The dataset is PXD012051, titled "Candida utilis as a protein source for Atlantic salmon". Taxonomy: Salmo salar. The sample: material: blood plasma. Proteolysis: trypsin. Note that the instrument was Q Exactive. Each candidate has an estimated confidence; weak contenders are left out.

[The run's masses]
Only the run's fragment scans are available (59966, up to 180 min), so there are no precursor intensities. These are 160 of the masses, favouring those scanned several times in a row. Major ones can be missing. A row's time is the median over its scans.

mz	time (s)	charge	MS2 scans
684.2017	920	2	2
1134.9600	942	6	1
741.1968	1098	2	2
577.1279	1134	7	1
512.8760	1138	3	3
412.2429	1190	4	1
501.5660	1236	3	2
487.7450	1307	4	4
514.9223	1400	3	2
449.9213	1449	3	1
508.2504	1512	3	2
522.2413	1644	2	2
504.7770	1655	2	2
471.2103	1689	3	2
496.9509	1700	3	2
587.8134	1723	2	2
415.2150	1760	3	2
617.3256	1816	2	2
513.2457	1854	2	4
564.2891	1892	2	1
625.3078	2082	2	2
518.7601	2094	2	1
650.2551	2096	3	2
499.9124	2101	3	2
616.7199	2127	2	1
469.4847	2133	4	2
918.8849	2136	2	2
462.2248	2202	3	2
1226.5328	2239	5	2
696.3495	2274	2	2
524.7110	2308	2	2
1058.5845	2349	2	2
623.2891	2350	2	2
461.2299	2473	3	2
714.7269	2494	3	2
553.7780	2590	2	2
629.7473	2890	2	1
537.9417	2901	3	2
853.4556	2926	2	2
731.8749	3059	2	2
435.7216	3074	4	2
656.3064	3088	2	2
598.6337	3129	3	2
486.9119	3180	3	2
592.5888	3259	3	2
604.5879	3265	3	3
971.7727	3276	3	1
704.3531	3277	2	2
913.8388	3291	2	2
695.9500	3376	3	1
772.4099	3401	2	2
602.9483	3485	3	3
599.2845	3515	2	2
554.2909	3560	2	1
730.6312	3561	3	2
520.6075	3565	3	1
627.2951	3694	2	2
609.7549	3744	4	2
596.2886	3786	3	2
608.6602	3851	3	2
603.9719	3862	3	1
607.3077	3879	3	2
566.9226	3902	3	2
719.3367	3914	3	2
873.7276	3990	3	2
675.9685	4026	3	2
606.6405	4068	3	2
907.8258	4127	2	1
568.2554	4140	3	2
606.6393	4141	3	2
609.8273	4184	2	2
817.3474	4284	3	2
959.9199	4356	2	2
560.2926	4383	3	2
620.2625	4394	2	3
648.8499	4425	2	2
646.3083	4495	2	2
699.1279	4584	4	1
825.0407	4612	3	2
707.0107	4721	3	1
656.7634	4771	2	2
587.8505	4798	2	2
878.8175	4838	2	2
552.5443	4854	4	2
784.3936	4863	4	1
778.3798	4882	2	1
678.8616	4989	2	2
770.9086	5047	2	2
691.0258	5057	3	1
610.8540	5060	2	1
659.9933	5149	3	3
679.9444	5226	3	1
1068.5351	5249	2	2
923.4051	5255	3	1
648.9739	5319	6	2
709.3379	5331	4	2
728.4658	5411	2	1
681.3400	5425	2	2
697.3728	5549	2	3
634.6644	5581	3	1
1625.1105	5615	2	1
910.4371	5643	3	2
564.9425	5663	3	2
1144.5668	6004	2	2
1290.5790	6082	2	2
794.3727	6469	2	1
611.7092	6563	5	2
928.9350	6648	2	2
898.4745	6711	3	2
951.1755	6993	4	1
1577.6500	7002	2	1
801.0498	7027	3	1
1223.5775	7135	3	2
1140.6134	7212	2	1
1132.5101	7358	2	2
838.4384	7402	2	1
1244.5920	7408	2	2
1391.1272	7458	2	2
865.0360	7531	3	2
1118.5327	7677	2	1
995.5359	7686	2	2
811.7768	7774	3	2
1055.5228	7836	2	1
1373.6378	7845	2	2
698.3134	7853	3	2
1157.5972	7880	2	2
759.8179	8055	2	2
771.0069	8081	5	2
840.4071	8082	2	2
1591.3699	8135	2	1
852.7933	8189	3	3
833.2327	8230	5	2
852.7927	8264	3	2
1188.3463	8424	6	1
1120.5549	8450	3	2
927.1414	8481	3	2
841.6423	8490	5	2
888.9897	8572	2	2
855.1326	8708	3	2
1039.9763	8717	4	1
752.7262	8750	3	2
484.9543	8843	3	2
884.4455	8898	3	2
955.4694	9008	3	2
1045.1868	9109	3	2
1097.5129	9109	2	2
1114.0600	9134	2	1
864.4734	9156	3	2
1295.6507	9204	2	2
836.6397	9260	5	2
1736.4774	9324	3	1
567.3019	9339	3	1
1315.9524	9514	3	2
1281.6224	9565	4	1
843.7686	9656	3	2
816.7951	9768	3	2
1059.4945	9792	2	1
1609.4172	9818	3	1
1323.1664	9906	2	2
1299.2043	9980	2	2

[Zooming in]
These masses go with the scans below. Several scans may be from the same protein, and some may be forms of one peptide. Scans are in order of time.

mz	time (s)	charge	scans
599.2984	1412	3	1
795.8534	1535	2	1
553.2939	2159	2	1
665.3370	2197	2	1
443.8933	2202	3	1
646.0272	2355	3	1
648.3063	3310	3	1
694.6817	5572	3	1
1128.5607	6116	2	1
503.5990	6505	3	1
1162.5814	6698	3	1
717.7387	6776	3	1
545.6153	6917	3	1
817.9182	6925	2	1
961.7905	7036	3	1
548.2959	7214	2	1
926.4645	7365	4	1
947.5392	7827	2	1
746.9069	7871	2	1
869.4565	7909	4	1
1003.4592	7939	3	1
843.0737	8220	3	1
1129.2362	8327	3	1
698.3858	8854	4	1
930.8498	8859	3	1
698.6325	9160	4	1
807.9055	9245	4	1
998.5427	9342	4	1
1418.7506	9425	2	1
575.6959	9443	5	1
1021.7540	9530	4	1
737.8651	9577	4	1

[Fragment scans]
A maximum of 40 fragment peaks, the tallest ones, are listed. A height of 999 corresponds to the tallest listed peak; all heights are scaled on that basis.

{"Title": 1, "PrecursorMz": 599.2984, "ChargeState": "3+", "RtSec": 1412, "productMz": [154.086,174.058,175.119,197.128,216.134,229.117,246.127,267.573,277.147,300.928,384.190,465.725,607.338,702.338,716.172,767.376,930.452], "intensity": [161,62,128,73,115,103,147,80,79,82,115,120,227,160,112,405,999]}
Call: VELRETSDVC[+57.0215]SSASKK (prob. 0.90)
From: Complement C3 isoform X1 (LOC106564830, A0A1S3L7F1)
Peak identities:
216.134: int. SK
229.117: b2
384.190: y7++
465.725: b8++
607.338: y6
767.376: y7
930.452: b8

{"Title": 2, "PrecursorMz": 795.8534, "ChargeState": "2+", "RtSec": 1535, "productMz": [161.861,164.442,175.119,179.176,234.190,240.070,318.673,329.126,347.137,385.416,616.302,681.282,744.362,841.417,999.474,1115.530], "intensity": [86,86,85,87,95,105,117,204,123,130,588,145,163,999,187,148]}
Call: AMLDC[+57.0215]GTPHREM[+15.9949]R at M+1 (prob. 0.65)
From: Dynein axonemal heavy chain 5 (dnah5l, A0A1S3QA02), if the peptide is right
Peak identities:
175.119: y1
744.362: y5
841.417: y6
999.474: y8

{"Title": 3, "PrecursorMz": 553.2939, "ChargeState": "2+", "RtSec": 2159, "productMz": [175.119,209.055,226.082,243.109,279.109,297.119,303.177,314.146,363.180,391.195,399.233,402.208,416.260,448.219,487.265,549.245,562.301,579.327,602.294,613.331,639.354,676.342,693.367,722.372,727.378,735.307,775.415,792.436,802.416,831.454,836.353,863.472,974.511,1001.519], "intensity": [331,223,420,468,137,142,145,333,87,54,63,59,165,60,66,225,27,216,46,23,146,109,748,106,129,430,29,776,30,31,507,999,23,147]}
Call: NQAVNYIQR (prob. 0.99)
From: Complement C3 isoform X1 (LOC106564830, A0A1S3L7F1)
Peak identities:
175.119: y1
226.082: b2-NH3
243.109: b2
297.119: b3-NH3
303.177: y2
314.146: b3
391.195: int. NYI
399.233: y3-NH3
416.260: y3
448.219: int. AVNY
562.301: y4-NH3
579.327: y4
676.342: y5-NH3
693.367: y5
775.415: y6-NH3
792.436: y6
863.472: y7
974.511: y8-NH3

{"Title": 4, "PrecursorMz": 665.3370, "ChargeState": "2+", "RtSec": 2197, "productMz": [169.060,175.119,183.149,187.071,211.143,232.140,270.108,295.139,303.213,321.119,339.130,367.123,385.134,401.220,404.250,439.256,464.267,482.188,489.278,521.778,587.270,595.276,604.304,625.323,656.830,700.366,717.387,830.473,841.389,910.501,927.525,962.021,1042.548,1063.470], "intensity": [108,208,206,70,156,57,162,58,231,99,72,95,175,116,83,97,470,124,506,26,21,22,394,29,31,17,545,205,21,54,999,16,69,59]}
Call: EGTDPLLDGEKR (prob. 0.99)
From: Complement C3 isoform X1 (LOC106564830, A0A1S3L7F1)
Peak identities:
169.060: b2-H2O
175.119: y1
183.149: int. PL-CO
187.071: b2
211.143: int. PL
270.108: b3-H2O
303.213: y2
385.134: b4-H2O
439.256: int. DPLL
464.267: y8++
482.188: b5-H2O
489.278: y4
521.778: y9++
595.276: b6-H2O
604.304: y5
700.366: y6-NH3
717.387: y6
830.473: y7
841.389: b8
910.501: y8-NH3
927.525: y8
1042.548: y9

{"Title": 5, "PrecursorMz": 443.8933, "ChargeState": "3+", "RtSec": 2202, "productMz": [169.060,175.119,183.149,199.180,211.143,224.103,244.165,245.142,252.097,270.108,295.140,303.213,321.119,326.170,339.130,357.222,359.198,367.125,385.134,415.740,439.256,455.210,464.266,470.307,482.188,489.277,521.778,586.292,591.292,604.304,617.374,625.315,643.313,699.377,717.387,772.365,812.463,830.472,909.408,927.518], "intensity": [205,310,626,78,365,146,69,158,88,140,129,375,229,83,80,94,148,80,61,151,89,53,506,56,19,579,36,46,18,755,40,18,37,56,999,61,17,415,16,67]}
Same neutral mass as scan 4, at another charge and at about the same time. Recurring here: scan 4's y2, y4, y5, y6, y7, y8, y8++ and y9++.
Call: EGTDPLLDGEKR (prob. 0.99)
From: Complement C3 isoform X1 (LOC106564830, A0A1S3L7F1)
Peak identities:
169.060: b2-H2O
175.119: y1
183.149: int. PL-CO
211.143: int. PL
245.142: y4++
270.108: b3-H2O
303.213: y2
326.170: int. DPL
359.198: y6++
385.134: b4-H2O
415.740: y7++
439.256: int. DPLL
464.266: y8++
482.188: b5-H2O
489.277: y4
521.778: y9++
586.292: y5-H2O
604.304: y5
625.315: int. PLLDGE
699.377: y6-H2O
717.387: y6
812.463: y7-H2O
830.472: y7
927.518: y8
Apparently also in the isolation window: RVTLFLEHEETTHR [z=4] - b3 357.222, b4 470.307, b5 617.374, y5 643.313

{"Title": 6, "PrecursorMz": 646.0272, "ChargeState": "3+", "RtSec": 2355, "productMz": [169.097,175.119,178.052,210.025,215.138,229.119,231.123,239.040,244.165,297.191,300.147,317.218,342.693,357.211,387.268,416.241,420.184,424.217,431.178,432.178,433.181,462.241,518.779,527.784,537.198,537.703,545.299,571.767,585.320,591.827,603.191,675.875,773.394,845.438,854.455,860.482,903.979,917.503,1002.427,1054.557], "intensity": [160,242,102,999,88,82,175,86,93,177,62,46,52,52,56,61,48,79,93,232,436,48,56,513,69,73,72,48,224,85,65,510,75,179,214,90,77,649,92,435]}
Call: KVELDPAKHGGTDTVLVR at M+1 (prob. 0.99)
From: Complement C3 isoform X1 (LOC106564830, A0A1S3L7F1)
Peak identities:
169.097: int. PA
175.119: y1
229.119: int. VE
297.191: int. PAK
357.211: b3
387.268: y3
518.779: y10-H2O++
527.784: y10++
585.320: b5
591.827: y11++
675.875: y13++
845.438: y16-H2O++
854.455: y16++
860.482: y8
903.979: y17++
917.503: y9
1054.557: y10

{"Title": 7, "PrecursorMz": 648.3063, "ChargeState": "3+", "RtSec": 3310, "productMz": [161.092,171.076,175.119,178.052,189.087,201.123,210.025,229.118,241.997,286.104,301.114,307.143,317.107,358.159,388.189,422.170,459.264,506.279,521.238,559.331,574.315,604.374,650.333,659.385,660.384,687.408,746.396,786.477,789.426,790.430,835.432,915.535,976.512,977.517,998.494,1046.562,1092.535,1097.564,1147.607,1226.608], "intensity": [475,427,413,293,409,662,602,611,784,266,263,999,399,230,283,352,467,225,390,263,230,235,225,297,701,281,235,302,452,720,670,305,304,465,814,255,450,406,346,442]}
Call: STDNAEVEVYSVKVDC[+57.0215]K (prob. 0.99)
From: Inter-alpha-trypsin inhibitor heavy chain H3 (LOC106582936, A0A1S3P3C8)
Peak identities:
161.092: a2
171.076: b2-H2O
189.087: b2
286.104: b3-H2O
301.114: int. DNA
307.143: y2
358.159: int. EVE
422.170: y3
521.238: y4
835.432: y7
998.494: y8
1097.564: y9
1226.608: y10

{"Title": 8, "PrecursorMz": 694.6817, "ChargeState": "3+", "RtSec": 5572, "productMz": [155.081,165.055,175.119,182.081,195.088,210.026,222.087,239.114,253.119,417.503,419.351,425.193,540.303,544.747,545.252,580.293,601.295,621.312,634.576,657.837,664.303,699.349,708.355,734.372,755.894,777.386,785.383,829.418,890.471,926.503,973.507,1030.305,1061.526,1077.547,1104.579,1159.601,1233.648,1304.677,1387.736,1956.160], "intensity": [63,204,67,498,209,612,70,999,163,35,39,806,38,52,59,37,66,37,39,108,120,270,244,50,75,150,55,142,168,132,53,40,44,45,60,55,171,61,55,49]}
Call: THWPVSENHLLTLEATAY (prob. 0.99)
From: Complement C3 isoform X1 (LOC106564830, A0A1S3L7F1)
Peak identities:
182.081: y1
239.114: b2
253.119: y2
425.193: b3
544.747: b9++
545.252: b9++ iso1
601.295: b10++
621.312: b5
657.837: b11++
664.303: int. PVSENH
699.349: b12-H2O++
708.355: b6
755.894: b13-H2O++
829.418: b14++

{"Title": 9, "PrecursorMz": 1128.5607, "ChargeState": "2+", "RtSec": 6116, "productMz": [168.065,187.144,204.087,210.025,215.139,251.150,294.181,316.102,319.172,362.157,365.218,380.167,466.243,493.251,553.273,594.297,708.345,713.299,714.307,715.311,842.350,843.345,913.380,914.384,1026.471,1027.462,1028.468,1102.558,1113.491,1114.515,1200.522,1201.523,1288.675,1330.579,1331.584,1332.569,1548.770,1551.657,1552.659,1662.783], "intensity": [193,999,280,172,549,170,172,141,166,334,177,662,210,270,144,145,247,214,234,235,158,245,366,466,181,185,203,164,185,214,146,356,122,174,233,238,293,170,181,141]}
Call: NQHLTNPYSVAMTSYALAFK (prob. 0.90)
From: Complement C3 isoform X1 (LOC106564830, A0A1S3L7F1)
Peak identities:
294.181: y2
362.157: b3-H2O
365.218: y3
380.167: b3
466.243: int. HLTN
493.251: b4
594.297: b5
708.345: b6
1102.558: y10
1548.770: y14

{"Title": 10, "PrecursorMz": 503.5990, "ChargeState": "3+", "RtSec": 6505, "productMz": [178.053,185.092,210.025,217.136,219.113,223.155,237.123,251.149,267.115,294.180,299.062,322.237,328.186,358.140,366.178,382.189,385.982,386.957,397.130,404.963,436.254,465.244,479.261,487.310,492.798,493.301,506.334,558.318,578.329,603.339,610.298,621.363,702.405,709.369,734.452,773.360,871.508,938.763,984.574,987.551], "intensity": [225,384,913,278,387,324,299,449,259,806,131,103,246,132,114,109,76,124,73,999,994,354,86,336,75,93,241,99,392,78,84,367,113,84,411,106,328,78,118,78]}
Call: ETYMLHIDVLFK (prob. 0.99)
From: Complement C3 isoform X1 (LOC106564830, A0A1S3L7F1)
Peak identities:
294.180: y2
328.186: int. IDV
366.178: int. HID
382.189: int. MLH
436.254: y7++
465.244: int. HIDV
479.261: int. LHID
492.798: y8++
493.301: y8++ iso1
506.334: y4
558.318: y9++
603.339: y5-H2O
621.363: y5
734.452: y6
871.508: y7
984.574: y8

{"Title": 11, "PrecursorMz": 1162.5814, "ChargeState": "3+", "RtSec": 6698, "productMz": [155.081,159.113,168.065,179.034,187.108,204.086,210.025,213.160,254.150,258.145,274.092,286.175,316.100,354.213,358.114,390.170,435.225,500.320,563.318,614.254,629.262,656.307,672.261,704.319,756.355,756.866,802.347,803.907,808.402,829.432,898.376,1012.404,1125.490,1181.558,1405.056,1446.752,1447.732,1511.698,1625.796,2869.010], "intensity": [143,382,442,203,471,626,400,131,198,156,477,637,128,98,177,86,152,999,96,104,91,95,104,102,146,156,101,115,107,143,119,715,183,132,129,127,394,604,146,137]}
Call: no confident match

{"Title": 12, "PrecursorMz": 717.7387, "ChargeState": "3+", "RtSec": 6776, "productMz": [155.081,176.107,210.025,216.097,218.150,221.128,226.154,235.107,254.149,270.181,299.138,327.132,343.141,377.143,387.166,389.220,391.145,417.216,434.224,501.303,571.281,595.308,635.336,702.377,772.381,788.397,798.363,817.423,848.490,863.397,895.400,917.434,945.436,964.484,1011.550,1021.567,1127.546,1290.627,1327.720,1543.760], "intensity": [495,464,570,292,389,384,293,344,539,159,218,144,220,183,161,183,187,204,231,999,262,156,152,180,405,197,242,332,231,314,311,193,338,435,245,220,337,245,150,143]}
Call: GTGQGVLLVTTLYYAIPKEK (prob. 0.60)
From: Complement C3 isoform X1 (LOC106564830, A0A1S3L7F1), if the peptide is right
Peak identities:
216.097: b3
327.132: b4-NH3
501.303: y4
848.490: y7
1011.550: y8
Apparently also in the isolation window: FTC[+57.0215]SIPGVYYFVFHSEAK [z=3] - y2 218.150, y4 434.224, y5 571.281, y7 817.423, y8 964.484, y9 1127.546, y13 1543.760

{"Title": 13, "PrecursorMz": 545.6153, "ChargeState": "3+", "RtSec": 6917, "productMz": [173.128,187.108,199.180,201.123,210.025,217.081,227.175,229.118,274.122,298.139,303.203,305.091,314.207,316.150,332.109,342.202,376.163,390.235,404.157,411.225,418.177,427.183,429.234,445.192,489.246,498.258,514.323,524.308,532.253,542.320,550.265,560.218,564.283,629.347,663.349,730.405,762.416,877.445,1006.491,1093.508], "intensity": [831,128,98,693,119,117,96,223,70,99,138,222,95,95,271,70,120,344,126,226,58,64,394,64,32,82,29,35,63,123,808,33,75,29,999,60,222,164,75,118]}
Call: SLIDISEDVLC[+57.0215]SGVK (prob. 0.99)
From: Complement C3 isoform X1 (LOC106564830, A0A1S3L7F1)
Peak identities:
173.128: a2
187.108: y4-NH3++
199.180: int. LI-CO
201.123: b2
217.081: int. SE
227.175: int. LI
229.118: int. ID
274.122: int. LC[+57.0215]
298.139: int. DIS-H2O
303.203: y3
305.091: int. C[+57.0215]SG
314.207: b3
316.150: int. DIS
332.109: int. SED
342.202: int. LID
390.235: y4
404.157: int. C[+57.0215]SGV
411.225: b4-H2O
418.177: int. LC[+57.0215]SG
429.234: b4
445.192: int. DISE
514.323: a5
524.308: b5-H2O
532.253: y5-H2O
542.320: b5
550.265: y5
629.347: b6
663.349: y6
762.416: y7
877.445: y8
1006.491: y9

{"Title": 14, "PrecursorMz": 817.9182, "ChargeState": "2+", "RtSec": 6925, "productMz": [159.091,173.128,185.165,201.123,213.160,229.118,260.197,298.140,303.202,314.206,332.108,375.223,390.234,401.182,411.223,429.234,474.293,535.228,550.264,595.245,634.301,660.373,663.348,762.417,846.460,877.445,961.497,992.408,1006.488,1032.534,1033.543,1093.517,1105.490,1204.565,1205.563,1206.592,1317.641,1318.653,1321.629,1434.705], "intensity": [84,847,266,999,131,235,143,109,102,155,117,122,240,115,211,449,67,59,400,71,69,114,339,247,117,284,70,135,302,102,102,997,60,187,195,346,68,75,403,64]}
Same neutral mass as scan 13, at another charge and at about the same time. Recurring here: scan 13's b4, y3, y4, y5, y6, y7, y8 and y9.
Call: SLIDISEDVLC[+57.0215]SGVK (prob. 0.99)
From: Complement C3 isoform X1 (LOC106564830, A0A1S3L7F1)
Peak identities:
173.128: a2
201.123: b2
229.118: int. ID
303.202: y3
314.206: b3
332.108: int. SED
390.234: y4
411.223: b4-H2O
429.234: b4
550.264: y5
663.348: y6
762.417: y7
877.445: y8
1006.488: y9
1093.517: y10
1206.592: y11
1321.629: y12
1434.705: y13
Apparently also in the isolation window: IVAYYHVGADDLVADSVWVDIK [z=3] - b2 213.160, y2 260.197, y3 375.223, y4 474.293, y5 660.373, y8 961.497, y9 1032.534, b11 1204.565, b12 1317.641

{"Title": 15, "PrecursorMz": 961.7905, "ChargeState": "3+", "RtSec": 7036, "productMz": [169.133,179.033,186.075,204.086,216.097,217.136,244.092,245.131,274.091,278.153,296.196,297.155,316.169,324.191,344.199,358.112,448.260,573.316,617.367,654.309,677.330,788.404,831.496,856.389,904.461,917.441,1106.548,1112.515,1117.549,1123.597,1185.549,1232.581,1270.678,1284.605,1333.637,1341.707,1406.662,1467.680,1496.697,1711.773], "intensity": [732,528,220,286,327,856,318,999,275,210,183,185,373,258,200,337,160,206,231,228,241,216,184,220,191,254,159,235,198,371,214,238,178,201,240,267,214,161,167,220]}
Call: ENVSEAQTFIQGITDSGTTNINDAVMK (prob. 0.60)
From: Inter-alpha-trypsin inhibitor heavy chain H3 (LOC106582936, A0A1S3P3C8), if the peptide is right
Peak identities:
216.097: a2
244.092: b2
278.153: y2
448.260: y4
677.330: y6
904.461: y8
1106.548: y10
1232.581: y12-H2O

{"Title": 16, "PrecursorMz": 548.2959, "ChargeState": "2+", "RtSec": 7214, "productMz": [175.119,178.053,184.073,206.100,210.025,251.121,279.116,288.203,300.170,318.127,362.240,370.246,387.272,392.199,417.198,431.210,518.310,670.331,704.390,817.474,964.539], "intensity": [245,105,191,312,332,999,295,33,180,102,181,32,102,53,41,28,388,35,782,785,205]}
Call: MFLWMVIR (prob. 0.50); or MFLWMVLR (prob. 0.50)
From: Myosin heavy chain, fast skeletal muscle-like (LOC123725409, A0ABM3CJB4)
Peak identities (top candidate):
175.119: y1
251.121: a2
279.116: b2
288.203: y2
300.170: int. LW
318.127: int. WM
370.246: y3-NH3
387.272: y3
392.199: b3
417.198: int. WMV
431.210: int. LWM
518.310: y4
704.390: y5
817.474: y6
964.539: y7

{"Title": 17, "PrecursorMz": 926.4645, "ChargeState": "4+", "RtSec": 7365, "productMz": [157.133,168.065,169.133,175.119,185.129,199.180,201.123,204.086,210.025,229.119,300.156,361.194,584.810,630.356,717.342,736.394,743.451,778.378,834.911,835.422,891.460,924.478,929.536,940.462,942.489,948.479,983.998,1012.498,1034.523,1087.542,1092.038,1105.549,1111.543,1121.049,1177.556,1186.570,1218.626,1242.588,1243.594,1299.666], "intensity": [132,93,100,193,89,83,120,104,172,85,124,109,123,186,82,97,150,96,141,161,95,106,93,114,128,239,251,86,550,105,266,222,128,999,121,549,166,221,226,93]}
Call: ALDLKEGQSYLLMGDTANLIQSGDRFEYVLGER at M+1 (prob. 0.98)
From: Complement C3 isoform X1 (LOC106564830, A0A1S3L7F1)
Peak identities:
157.133: a2
175.119: y1
185.129: b2
201.123: int. LD-CO
229.119: int. LD
300.156: b3
584.810: y9++
736.394: y6
778.378: y13++
834.911: y14++
891.460: y15++
924.478: b9-H2O
942.489: b9
948.479: y16++
983.998: y17++
1012.498: y8
1034.523: y18++
1087.542: b10-H2O
1092.038: y19++
1105.549: b10
1111.543: y20-H2O++
1177.556: y21-NH3++
1218.626: b11

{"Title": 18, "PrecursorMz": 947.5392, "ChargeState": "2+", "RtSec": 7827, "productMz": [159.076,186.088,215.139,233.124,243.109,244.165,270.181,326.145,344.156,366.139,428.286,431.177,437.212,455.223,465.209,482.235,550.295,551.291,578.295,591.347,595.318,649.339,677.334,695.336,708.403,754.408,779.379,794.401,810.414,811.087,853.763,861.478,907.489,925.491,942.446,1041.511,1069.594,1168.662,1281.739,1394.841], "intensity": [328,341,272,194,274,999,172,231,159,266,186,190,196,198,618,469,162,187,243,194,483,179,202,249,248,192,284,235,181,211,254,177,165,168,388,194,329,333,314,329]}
Call: GTGQGVLLVTTLYYAIPK (prob. 0.99)
From: Complement C3 isoform X1 (LOC106564830, A0A1S3L7F1)
Peak identities:
159.076: b2
186.088: int. GQ
215.139: int. TL
243.109: int. GQG
244.165: y2
270.181: int. GVL
326.145: b4-H2O
344.156: b4
428.286: y4
482.235: b6-H2O
591.347: y5
595.318: b7-H2O
708.403: b8-H2O
754.408: y6
1069.594: y9
1168.662: y10
1281.739: y11
1394.841: y12

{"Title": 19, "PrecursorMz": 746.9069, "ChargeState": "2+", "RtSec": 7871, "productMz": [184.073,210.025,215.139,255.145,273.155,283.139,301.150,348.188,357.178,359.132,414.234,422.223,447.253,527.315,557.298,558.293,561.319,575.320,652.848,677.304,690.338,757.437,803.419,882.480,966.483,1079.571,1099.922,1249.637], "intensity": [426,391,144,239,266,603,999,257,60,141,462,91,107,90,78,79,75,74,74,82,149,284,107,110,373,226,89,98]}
Call: [+43.0058]-GSLIIYLDQVSNK (prob. 0.85)
From: Complement C3 isoform X1 (LOC106564830, A0A1S3L7F1)
Peak identities:
273.155: a3
283.139: b3-H2O
301.150: b3
348.188: y3
357.178: int. LDQ
414.234: b4
447.253: y4
527.315: b5
557.298: y5-H2O
558.293: y5-NH3
575.320: y5
690.338: y6
803.419: y7
966.483: y8
1079.571: y9

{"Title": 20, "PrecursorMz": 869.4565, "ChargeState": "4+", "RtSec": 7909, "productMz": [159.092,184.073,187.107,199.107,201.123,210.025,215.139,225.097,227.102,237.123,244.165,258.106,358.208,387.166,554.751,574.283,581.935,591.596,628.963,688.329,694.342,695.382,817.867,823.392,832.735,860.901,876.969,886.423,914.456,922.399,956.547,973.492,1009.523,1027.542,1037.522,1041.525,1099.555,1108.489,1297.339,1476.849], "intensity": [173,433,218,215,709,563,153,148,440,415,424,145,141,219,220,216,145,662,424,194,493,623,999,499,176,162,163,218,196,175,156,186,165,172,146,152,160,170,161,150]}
Call: unidentified

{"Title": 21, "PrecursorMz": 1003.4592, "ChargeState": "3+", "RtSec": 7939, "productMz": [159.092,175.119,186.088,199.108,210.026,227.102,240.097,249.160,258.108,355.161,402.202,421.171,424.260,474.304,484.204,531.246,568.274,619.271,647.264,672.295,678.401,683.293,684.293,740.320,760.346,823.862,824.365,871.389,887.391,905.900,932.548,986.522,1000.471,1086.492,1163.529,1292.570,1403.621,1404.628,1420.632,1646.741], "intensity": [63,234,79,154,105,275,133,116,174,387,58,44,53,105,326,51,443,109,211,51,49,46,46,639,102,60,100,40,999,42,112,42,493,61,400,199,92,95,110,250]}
Call: GQASAQEWDILYPEQEYIFGDYTER (prob. 0.99)
From: Inter-alpha-trypsin inhibitor heavy chain H3 (LOC106582936, A0A1S3P3C8)
Peak identities:
159.092: immonium W
175.119: y1
186.088: b2
199.108: int. PE-CO
227.102: int. PE
240.097: b3-NH3
258.108: int. QE
355.161: int. PEQ
421.171: int. QEY
484.204: int. PEQE
568.274: y4
647.264: int. PEQEY
672.295: b7
683.293: y5
740.320: y6
760.346: int. PEQEYI
823.862: y13++
824.365: y13++ iso1
887.391: y7
1000.471: y8
1086.492: b10
1163.529: y9
1292.570: y10
1403.621: y11-NH3
1404.628: y11-NH3 iso1
1420.632: y11
1646.741: y13

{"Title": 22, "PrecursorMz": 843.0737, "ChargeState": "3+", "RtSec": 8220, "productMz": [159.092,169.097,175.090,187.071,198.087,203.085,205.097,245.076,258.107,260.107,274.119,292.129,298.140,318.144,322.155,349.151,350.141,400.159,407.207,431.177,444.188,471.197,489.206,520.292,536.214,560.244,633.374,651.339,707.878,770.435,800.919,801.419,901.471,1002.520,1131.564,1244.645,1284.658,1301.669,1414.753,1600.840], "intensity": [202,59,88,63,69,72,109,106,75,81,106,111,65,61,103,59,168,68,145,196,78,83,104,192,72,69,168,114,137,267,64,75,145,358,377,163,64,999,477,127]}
Call: SGFGSAAGEYWLGLETMHLLTMR (prob. 0.99)
From: Microfibril-associated glycoprotein 4 isoform X2 (LOC106591551, A0A1S3QFM1)
Peak identities:
159.092: immonium W
187.071: int. GE
205.097: int. GF
258.107: int. AGE
274.119: b3-H2O
292.129: b3
349.151: b4
407.207: y3
489.206: b6-H2O
520.292: y4
536.214: int. GEYW
560.244: b7-H2O
633.374: y5
651.339: y11++
707.878: y12++
770.435: y6
800.919: y13++
801.419: y13++ iso1
901.471: y7
1002.520: y8
1131.564: y9
1244.645: y10
1301.669: y11
1414.753: y12
1600.840: y13

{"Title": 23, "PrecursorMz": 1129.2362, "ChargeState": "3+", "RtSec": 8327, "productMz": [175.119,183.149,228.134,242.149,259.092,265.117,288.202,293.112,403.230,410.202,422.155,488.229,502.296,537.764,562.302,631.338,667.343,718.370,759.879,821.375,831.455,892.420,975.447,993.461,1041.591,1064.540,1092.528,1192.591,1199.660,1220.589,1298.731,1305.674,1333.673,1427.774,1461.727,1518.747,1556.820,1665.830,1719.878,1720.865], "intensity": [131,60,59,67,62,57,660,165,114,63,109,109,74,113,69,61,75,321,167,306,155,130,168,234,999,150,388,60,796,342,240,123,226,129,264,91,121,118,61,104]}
Call: RIYEGSDATVQLQGFYEEVASPLLSEVDLR at M+1 (prob. 0.99)
From: Inter-alpha-trypsin inhibitor heavy chain H3 (LOC106582936, A0A1S3P3C8)
Peak identities:
175.119: y1
228.134: int. VQ
242.149: int. QL
259.092: int. EE
265.117: int. YE-CO
288.202: y2
293.112: int. YE
403.230: y3
422.155: int. YEE
488.229: b9-H2O++
502.296: y4
537.764: b10-H2O++
562.302: b4
631.338: y5
667.343: b12++
718.370: y6
759.879: b14++
821.375: b7
831.455: y7
892.420: b8
975.447: b9-H2O
993.461: b9
1041.591: y9
1064.540: a10
1092.528: b10
1192.591: a11
1199.660: y11
1220.589: b11
1298.731: y12
1305.674: a12
1333.673: b12
1427.774: y13
1461.727: b13
1518.747: b14
1556.820: y14
1665.830: b15
1719.878: y15

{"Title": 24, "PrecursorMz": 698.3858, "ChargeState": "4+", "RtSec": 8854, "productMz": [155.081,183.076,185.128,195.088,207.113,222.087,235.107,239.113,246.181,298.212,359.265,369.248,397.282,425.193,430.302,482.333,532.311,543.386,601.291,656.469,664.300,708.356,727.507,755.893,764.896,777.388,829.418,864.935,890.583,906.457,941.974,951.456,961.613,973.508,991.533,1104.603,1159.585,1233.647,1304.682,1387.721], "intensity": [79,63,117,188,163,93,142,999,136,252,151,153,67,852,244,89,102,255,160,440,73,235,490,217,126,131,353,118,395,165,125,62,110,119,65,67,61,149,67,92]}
Compared with scan 8, this peptide measures about 708.49 Da heavier. The peaks in common include that scan's b2, b3, b10++ and b14++. Moved by the same mass: that scan's y2 to 961.613 (y9 here).
Call: THWPVSENHLLTLEATAYALLALVK (prob. 0.99)
From: Complement C3 isoform X1 (LOC106564830, A0A1S3L7F1)
Peak identities:
185.128: int. AL
207.113: int. AY-CO
235.107: int. AY
239.113: b2
246.181: y2
298.212: int. ALL
359.265: y3
369.248: int. ALLA
397.282: int. LALV
425.193: b3
430.302: y4
543.386: y5
601.291: b10++
656.469: y6
664.300: int. PVSENH
727.507: y7
755.893: b13-H2O++
764.896: b13++
829.418: b14++
864.935: b15++
906.457: b16-H2O++
941.974: b17-H2O++
961.613: y9

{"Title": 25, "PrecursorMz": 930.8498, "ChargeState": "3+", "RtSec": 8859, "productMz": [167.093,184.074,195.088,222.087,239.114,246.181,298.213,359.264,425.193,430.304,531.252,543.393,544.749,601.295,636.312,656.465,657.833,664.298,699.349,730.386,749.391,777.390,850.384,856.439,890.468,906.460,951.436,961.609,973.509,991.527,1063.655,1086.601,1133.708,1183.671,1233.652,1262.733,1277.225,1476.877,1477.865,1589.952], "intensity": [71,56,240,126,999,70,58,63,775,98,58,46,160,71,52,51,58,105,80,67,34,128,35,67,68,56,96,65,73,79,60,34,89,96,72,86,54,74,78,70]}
Same neutral mass as scan 24, at another charge and at about the same time. The peaks in common include that scan's b3, b10++, y2, y3, y4, y5, y6 and y9.
Call: THWPVSENHLLTLEATAYALLALVK (prob. 0.90)
From: Complement C3 isoform X1 (LOC106564830, A0A1S3L7F1)
Peak identities:
239.114: b2
246.181: y2
298.213: int. ALL
359.264: y3
425.193: b3
430.304: y4
543.393: y5
544.749: b9++
601.295: b10++
656.465: y6
657.833: b11++
699.349: b12-H2O++
906.460: b16-H2O++
951.436: b8
961.609: y9
1133.708: y11
1183.671: y22++
1262.733: y12
1476.877: y14
1589.952: y15

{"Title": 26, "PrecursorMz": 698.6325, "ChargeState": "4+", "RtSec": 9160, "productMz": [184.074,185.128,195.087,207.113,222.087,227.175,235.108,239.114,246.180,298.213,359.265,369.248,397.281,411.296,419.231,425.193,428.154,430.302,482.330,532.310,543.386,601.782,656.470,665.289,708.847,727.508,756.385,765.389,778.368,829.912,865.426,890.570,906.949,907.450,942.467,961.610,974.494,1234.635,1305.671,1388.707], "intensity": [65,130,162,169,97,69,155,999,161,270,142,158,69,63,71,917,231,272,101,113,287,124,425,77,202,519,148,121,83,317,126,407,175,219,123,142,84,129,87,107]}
Compared with scan 25, the neutral mass is about 0.97 Da heavier. Recurring here: scan 25's b2, b3, y2, y3, y4, y5, y6 and y9. Moved by the same mass, divided by the ion's charge: scan 25's b10++ to 601.782.
Call: THWPVSEN[+0.9840]HLLTLEATAYALLALVK (prob. 0.85)
From: Complement C3 isoform X1 (LOC106564830, A0A1S3L7F1)
Peak identities:
185.128: int. AL
207.113: int. AY-CO
227.175: int. LL
235.108: int. AY
239.114: b2
246.180: y2
298.213: int. ALL
359.265: y3
369.248: int. ALLA
397.281: int. LALV
411.296: int. LLAL
419.231: int. AYAL
425.193: b3
430.302: y4
543.386: y5
601.782: b10++
656.470: y6
665.289: int. PVSEN[+0.9840]H
708.847: b12++
727.508: y7
756.385: b13-H2O++
765.389: b13++
829.912: b14++
865.426: b15++
890.570: y8
906.949: b16-H2O++
907.450: b16-H2O++ iso1
942.467: b17-H2O++
961.610: y9

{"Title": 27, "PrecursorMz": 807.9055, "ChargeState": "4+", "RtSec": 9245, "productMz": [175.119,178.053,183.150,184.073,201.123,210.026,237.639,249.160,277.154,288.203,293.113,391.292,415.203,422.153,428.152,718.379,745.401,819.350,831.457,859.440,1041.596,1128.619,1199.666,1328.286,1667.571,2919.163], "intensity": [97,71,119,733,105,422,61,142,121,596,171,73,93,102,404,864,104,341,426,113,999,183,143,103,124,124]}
Call: IYEGSDATVQLQGFYEEVASPLLSEVDLR (prob. 0.90)
From: Inter-alpha-trypsin inhibitor heavy chain H3 (LOC106582936, A0A1S3P3C8)
Peak identities:
175.119: y1
201.123: int. TV
249.160: a2
277.154: b2
288.203: y2
293.113: int. YE
718.379: y6
819.350: b8-H2O
831.457: y7
1041.596: y9
1128.619: y10
1199.666: y11

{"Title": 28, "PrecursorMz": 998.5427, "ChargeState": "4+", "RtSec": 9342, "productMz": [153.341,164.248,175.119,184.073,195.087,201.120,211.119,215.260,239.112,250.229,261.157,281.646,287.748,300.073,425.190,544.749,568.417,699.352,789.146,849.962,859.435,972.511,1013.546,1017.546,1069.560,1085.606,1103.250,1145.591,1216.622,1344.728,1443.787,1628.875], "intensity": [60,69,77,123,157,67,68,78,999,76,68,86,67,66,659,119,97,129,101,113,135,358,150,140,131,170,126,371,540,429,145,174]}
Call: THWPVSENHLLTLEATAYALLALVKAGAFEEAGPIVR at M+3 (prob. 0.90)
From: Complement C3 isoform X1 (LOC106564830, A0A1S3L7F1)
Peak identities:
175.119: y1
211.119: a2
239.112: b2
425.190: b3
544.749: b9++
699.352: b12-H2O++
1017.546: y9
1145.591: y11
1216.622: y12
1344.728: y13
1443.787: y14

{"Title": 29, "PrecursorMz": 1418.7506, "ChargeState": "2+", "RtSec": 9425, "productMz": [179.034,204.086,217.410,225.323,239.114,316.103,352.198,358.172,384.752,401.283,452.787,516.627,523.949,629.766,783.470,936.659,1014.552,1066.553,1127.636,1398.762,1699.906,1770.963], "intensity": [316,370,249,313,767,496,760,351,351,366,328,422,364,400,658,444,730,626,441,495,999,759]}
Call: THISVTGEQLASTIEAAISGSPLGDLLR (prob. 0.90)
From: Complement C3 isoform X1 (LOC106564830, A0A1S3L7F1)
Peak identities:
239.114: b2
352.198: b3
401.283: y3
783.470: y7
1014.552: y10
1066.553: b10
1127.636: y11
1398.762: y14
1699.906: y17
1770.963: y18

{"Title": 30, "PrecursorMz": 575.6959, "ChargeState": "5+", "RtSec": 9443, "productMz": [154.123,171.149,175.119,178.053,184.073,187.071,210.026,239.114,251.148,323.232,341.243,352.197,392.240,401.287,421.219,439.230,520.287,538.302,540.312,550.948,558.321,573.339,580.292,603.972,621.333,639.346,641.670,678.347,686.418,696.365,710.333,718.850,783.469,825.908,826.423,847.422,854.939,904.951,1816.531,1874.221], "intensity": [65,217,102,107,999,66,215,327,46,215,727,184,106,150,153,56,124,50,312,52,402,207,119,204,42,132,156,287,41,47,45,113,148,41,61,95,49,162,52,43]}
Relative to scan 29, this peptide measures about 37.96 Da heavier. Shared peaks include that scan's b2, b3, y3 and y7.
Call: THISVTGEQLASTIEAAISGSPLGDLLR and a calcium ion in place of two protons (+37.947 Da), position not fixed by the fragments (prob. 0.90)
From: Complement C3 isoform X1 (LOC106564830, A0A1S3L7F1)
Peak identities:
175.119: y1
239.114: b2
352.197: b3
392.240: y7++
401.287: y3
421.219: b4-H2O
439.230: b4
520.287: b5-H2O
538.302: b5
573.339: y5
621.333: b6-H2O
639.346: b6
678.347: b7-H2O
686.418: y6
696.365: b7
710.333: y14-NH3++
718.850: y14++
783.469: y7
825.908: y16++
904.951: y18++

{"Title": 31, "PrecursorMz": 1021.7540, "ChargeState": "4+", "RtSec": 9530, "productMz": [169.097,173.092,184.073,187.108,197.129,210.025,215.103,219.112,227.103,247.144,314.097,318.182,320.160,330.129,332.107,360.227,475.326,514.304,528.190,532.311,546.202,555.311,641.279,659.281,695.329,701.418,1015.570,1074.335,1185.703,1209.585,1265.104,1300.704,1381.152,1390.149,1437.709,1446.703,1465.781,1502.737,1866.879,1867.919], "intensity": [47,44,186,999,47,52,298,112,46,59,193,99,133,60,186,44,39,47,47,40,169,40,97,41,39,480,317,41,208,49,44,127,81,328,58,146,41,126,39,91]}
Call: DVDDTLTAFVLITMQEAHTIC[+57.0215]ENYDGISNLPESIKK at M+3 (prob. 0.85)
From: Complement C3 isoform X1 (LOC106564830, A0A1S3L7F1)
Peak identities:
173.092: int. TA
187.108: a2
215.103: b2
219.112: int. AF
227.103: int. PE
247.144: int. FV
314.097: int. DDT-H2O
318.182: int. AFV
320.160: int. TAF
330.129: b3
332.107: int. DDT
360.227: int. FVL
475.326: y4
528.190: b5-H2O
546.202: b5
555.311: int. PESIK
641.279: b6-H2O
659.281: b6
701.418: y6
1015.570: y9
1209.585: y21++
1265.104: y22-NH3++
1300.704: y12
1381.152: y24-NH3++
1502.737: y26++
1866.879: y16
1867.919: y33-NH3++

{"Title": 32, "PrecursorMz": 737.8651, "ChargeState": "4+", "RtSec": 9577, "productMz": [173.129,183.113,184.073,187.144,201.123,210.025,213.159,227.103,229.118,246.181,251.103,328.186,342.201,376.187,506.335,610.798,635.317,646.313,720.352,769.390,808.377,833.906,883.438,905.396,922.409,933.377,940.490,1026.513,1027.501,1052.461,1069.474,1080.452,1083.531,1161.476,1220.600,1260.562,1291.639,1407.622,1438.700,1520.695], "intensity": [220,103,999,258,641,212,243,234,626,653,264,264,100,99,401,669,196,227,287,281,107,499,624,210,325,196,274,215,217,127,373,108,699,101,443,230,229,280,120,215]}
Call: LTDYSLDNFLVEVFAHGFEEDFIVK at M+1 (prob. 0.98)
From: Inter-alpha-trypsin inhibitor heavy chain H3 (LOC106582936, A0A1S3P3C8)
Peak identities:
173.129: int. SL-CO
183.113: int. SL-H2O
187.144: a2
201.123: int. SL
213.159: int. LV
229.118: int. LD
246.181: y2
251.103: int. YS
328.186: int. VEV
342.201: int. LVE
376.187: int. EVF
506.335: y4
610.798: y10++
646.313: y11++
769.390: y13++
808.377: b7
833.906: y14++
883.438: y15++
905.396: b8-NH3
922.409: b8
1026.513: y8
1052.461: b9-NH3
1069.474: b9
1083.531: y9
1220.600: y10
1291.639: y11
1438.700: y12

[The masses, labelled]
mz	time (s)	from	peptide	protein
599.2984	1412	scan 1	VELRETSDVC[+57.0215]SSASKK	Complement C3 isoform X1 (A0A1S3L7F1)
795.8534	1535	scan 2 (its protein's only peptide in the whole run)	AMLDC[+57.0215]GTPHREM[+15.9949]R at M+1 (uncertain)	dnah5l, if the peptide is right (rests on one peptide)
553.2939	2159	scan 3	NQAVNYIQR	Complement C3 isoform X1 (A0A1S3L7F1)
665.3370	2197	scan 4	EGTDPLLDGEKR	Complement C3 isoform X1 (A0A1S3L7F1)
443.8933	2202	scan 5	EGTDPLLDGEKR	Complement C3 isoform X1 (A0A1S3L7F1)
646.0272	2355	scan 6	KVELDPAKHGGTDTVLVR at M+1	Complement C3 isoform X1 (A0A1S3L7F1)
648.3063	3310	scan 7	STDNAEVEVYSVKVDC[+57.0215]K	Inter-alpha-trypsin inhibitor heavy chain H3 (A0A1S3P3C8)
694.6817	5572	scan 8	THWPVSENHLLTLEATAY	Complement C3 isoform X1 (A0A1S3L7F1)
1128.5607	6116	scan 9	NQHLTNPYSVAMTSYALAFK	Complement C3 isoform X1 (A0A1S3L7F1)
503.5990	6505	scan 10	ETYMLHIDVLFK	Complement C3 isoform X1 (A0A1S3L7F1)
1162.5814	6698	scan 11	not assigned	-
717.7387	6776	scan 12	GTGQGVLLVTTLYYAIPKEK (uncertain)	Complement C3 isoform X1 (A0A1S3L7F1), if the peptide is right
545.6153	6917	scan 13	SLIDISEDVLC[+57.0215]SGVK	Complement C3 isoform X1 (A0A1S3L7F1)
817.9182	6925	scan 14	SLIDISEDVLC[+57.0215]SGVK	Complement C3 isoform X1 (A0A1S3L7F1)
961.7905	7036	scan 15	ENVSEAQTFIQGITDSGTTNINDAVMK (uncertain)	Inter-alpha-trypsin inhibitor heavy chain H3 (A0A1S3P3C8), if the peptide is right
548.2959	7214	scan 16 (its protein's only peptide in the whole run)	MFLWMVIR (I or L uncertain)	Myosin heavy chain, fast skeletal muscle-like (A0ABM3CJB4) (rests on one peptide)
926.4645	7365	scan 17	ALDLKEGQSYLLMGDTANLIQSGDRFEYVLGER at M+1	Complement C3 isoform X1 (A0A1S3L7F1)
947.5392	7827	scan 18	GTGQGVLLVTTLYYAIPK	Complement C3 isoform X1 (A0A1S3L7F1)
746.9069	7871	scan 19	[+43.0058]-GSLIIYLDQVSNK	Complement C3 isoform X1 (A0A1S3L7F1)
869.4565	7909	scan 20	not assigned	-
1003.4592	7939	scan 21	GQASAQEWDILYPEQEYIFGDYTER	Inter-alpha-trypsin inhibitor heavy chain H3 (A0A1S3P3C8)
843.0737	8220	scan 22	SGFGSAAGEYWLGLETMHLLTMR	Microfibril-associated glycoprotein 4 isoform X2 (A0A1S3QFM1)
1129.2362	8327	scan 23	RIYEGSDATVQLQGFYEEVASPLLSEVDLR at M+1	Inter-alpha-trypsin inhibitor heavy chain H3 (A0A1S3P3C8)
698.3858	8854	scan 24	THWPVSENHLLTLEATAYALLALVK	Complement C3 isoform X1 (A0A1S3L7F1)
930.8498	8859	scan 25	THWPVSENHLLTLEATAYALLALVK	Complement C3 isoform X1 (A0A1S3L7F1)
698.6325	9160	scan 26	THWPVSEN[+0.9840]HLLTLEATAYALLALVK	Complement C3 isoform X1 (A0A1S3L7F1)
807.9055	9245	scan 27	IYEGSDATVQLQGFYEEVASPLLSEVDLR	Inter-alpha-trypsin inhibitor heavy chain H3 (A0A1S3P3C8)
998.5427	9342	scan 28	THWPVSENHLLTLEATAYALLALVKAGAFEEAGPIVR at M+3	Complement C3 isoform X1 (A0A1S3L7F1)
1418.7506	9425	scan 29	THISVTGEQLASTIEAAISGSPLGDLLR	Complement C3 isoform X1 (A0A1S3L7F1)
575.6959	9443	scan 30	THISVTGEQLASTIEAAISGSPLGDLLR and a calcium ion in place of two protons (+37.947 Da), position not fixed by the fragments	Complement C3 isoform X1 (A0A1S3L7F1)
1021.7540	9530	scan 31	DVDDTLTAFVLITMQEAHTIC[+57.0215]ENYDGISNLPESIKK at M+3	Complement C3 isoform X1 (A0A1S3L7F1)
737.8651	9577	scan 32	LTDYSLDNFLVEVFAHGFEEDFIVK at M+1	Inter-alpha-trypsin inhibitor heavy chain H3 (A0A1S3P3C8)

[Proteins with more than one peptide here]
- Scans 1, 3, 4, 5, 6, 8, 9, 10, 13, 14, 17, 18, 19, 24, 25, 26, 28, 29, 30 and 31: 15 peptides of Complement C3 isoform X1 (LOC106564830, A0A1S3L7F1). These scans cover residues 856-871, 936-953, 968-995, 1033-1041, 1081-1095, 1127-1162, 1171-1190, 1207-1243, 1325-1342, 1370-1381, 1430-1442, 1559-1570 and 1581-1613 of its 1652 residues. Scan 12 may belong here too.
- Scans 7, 21, 23, 27 and 32: 5 peptides of Inter-alpha-trypsin inhibitor heavy chain H3 (LOC106582936, A0A1S3P3C8). These scans cover residues 47-63, 459-488 and 517-566 of its 910 residues. Scan 15 may belong here too.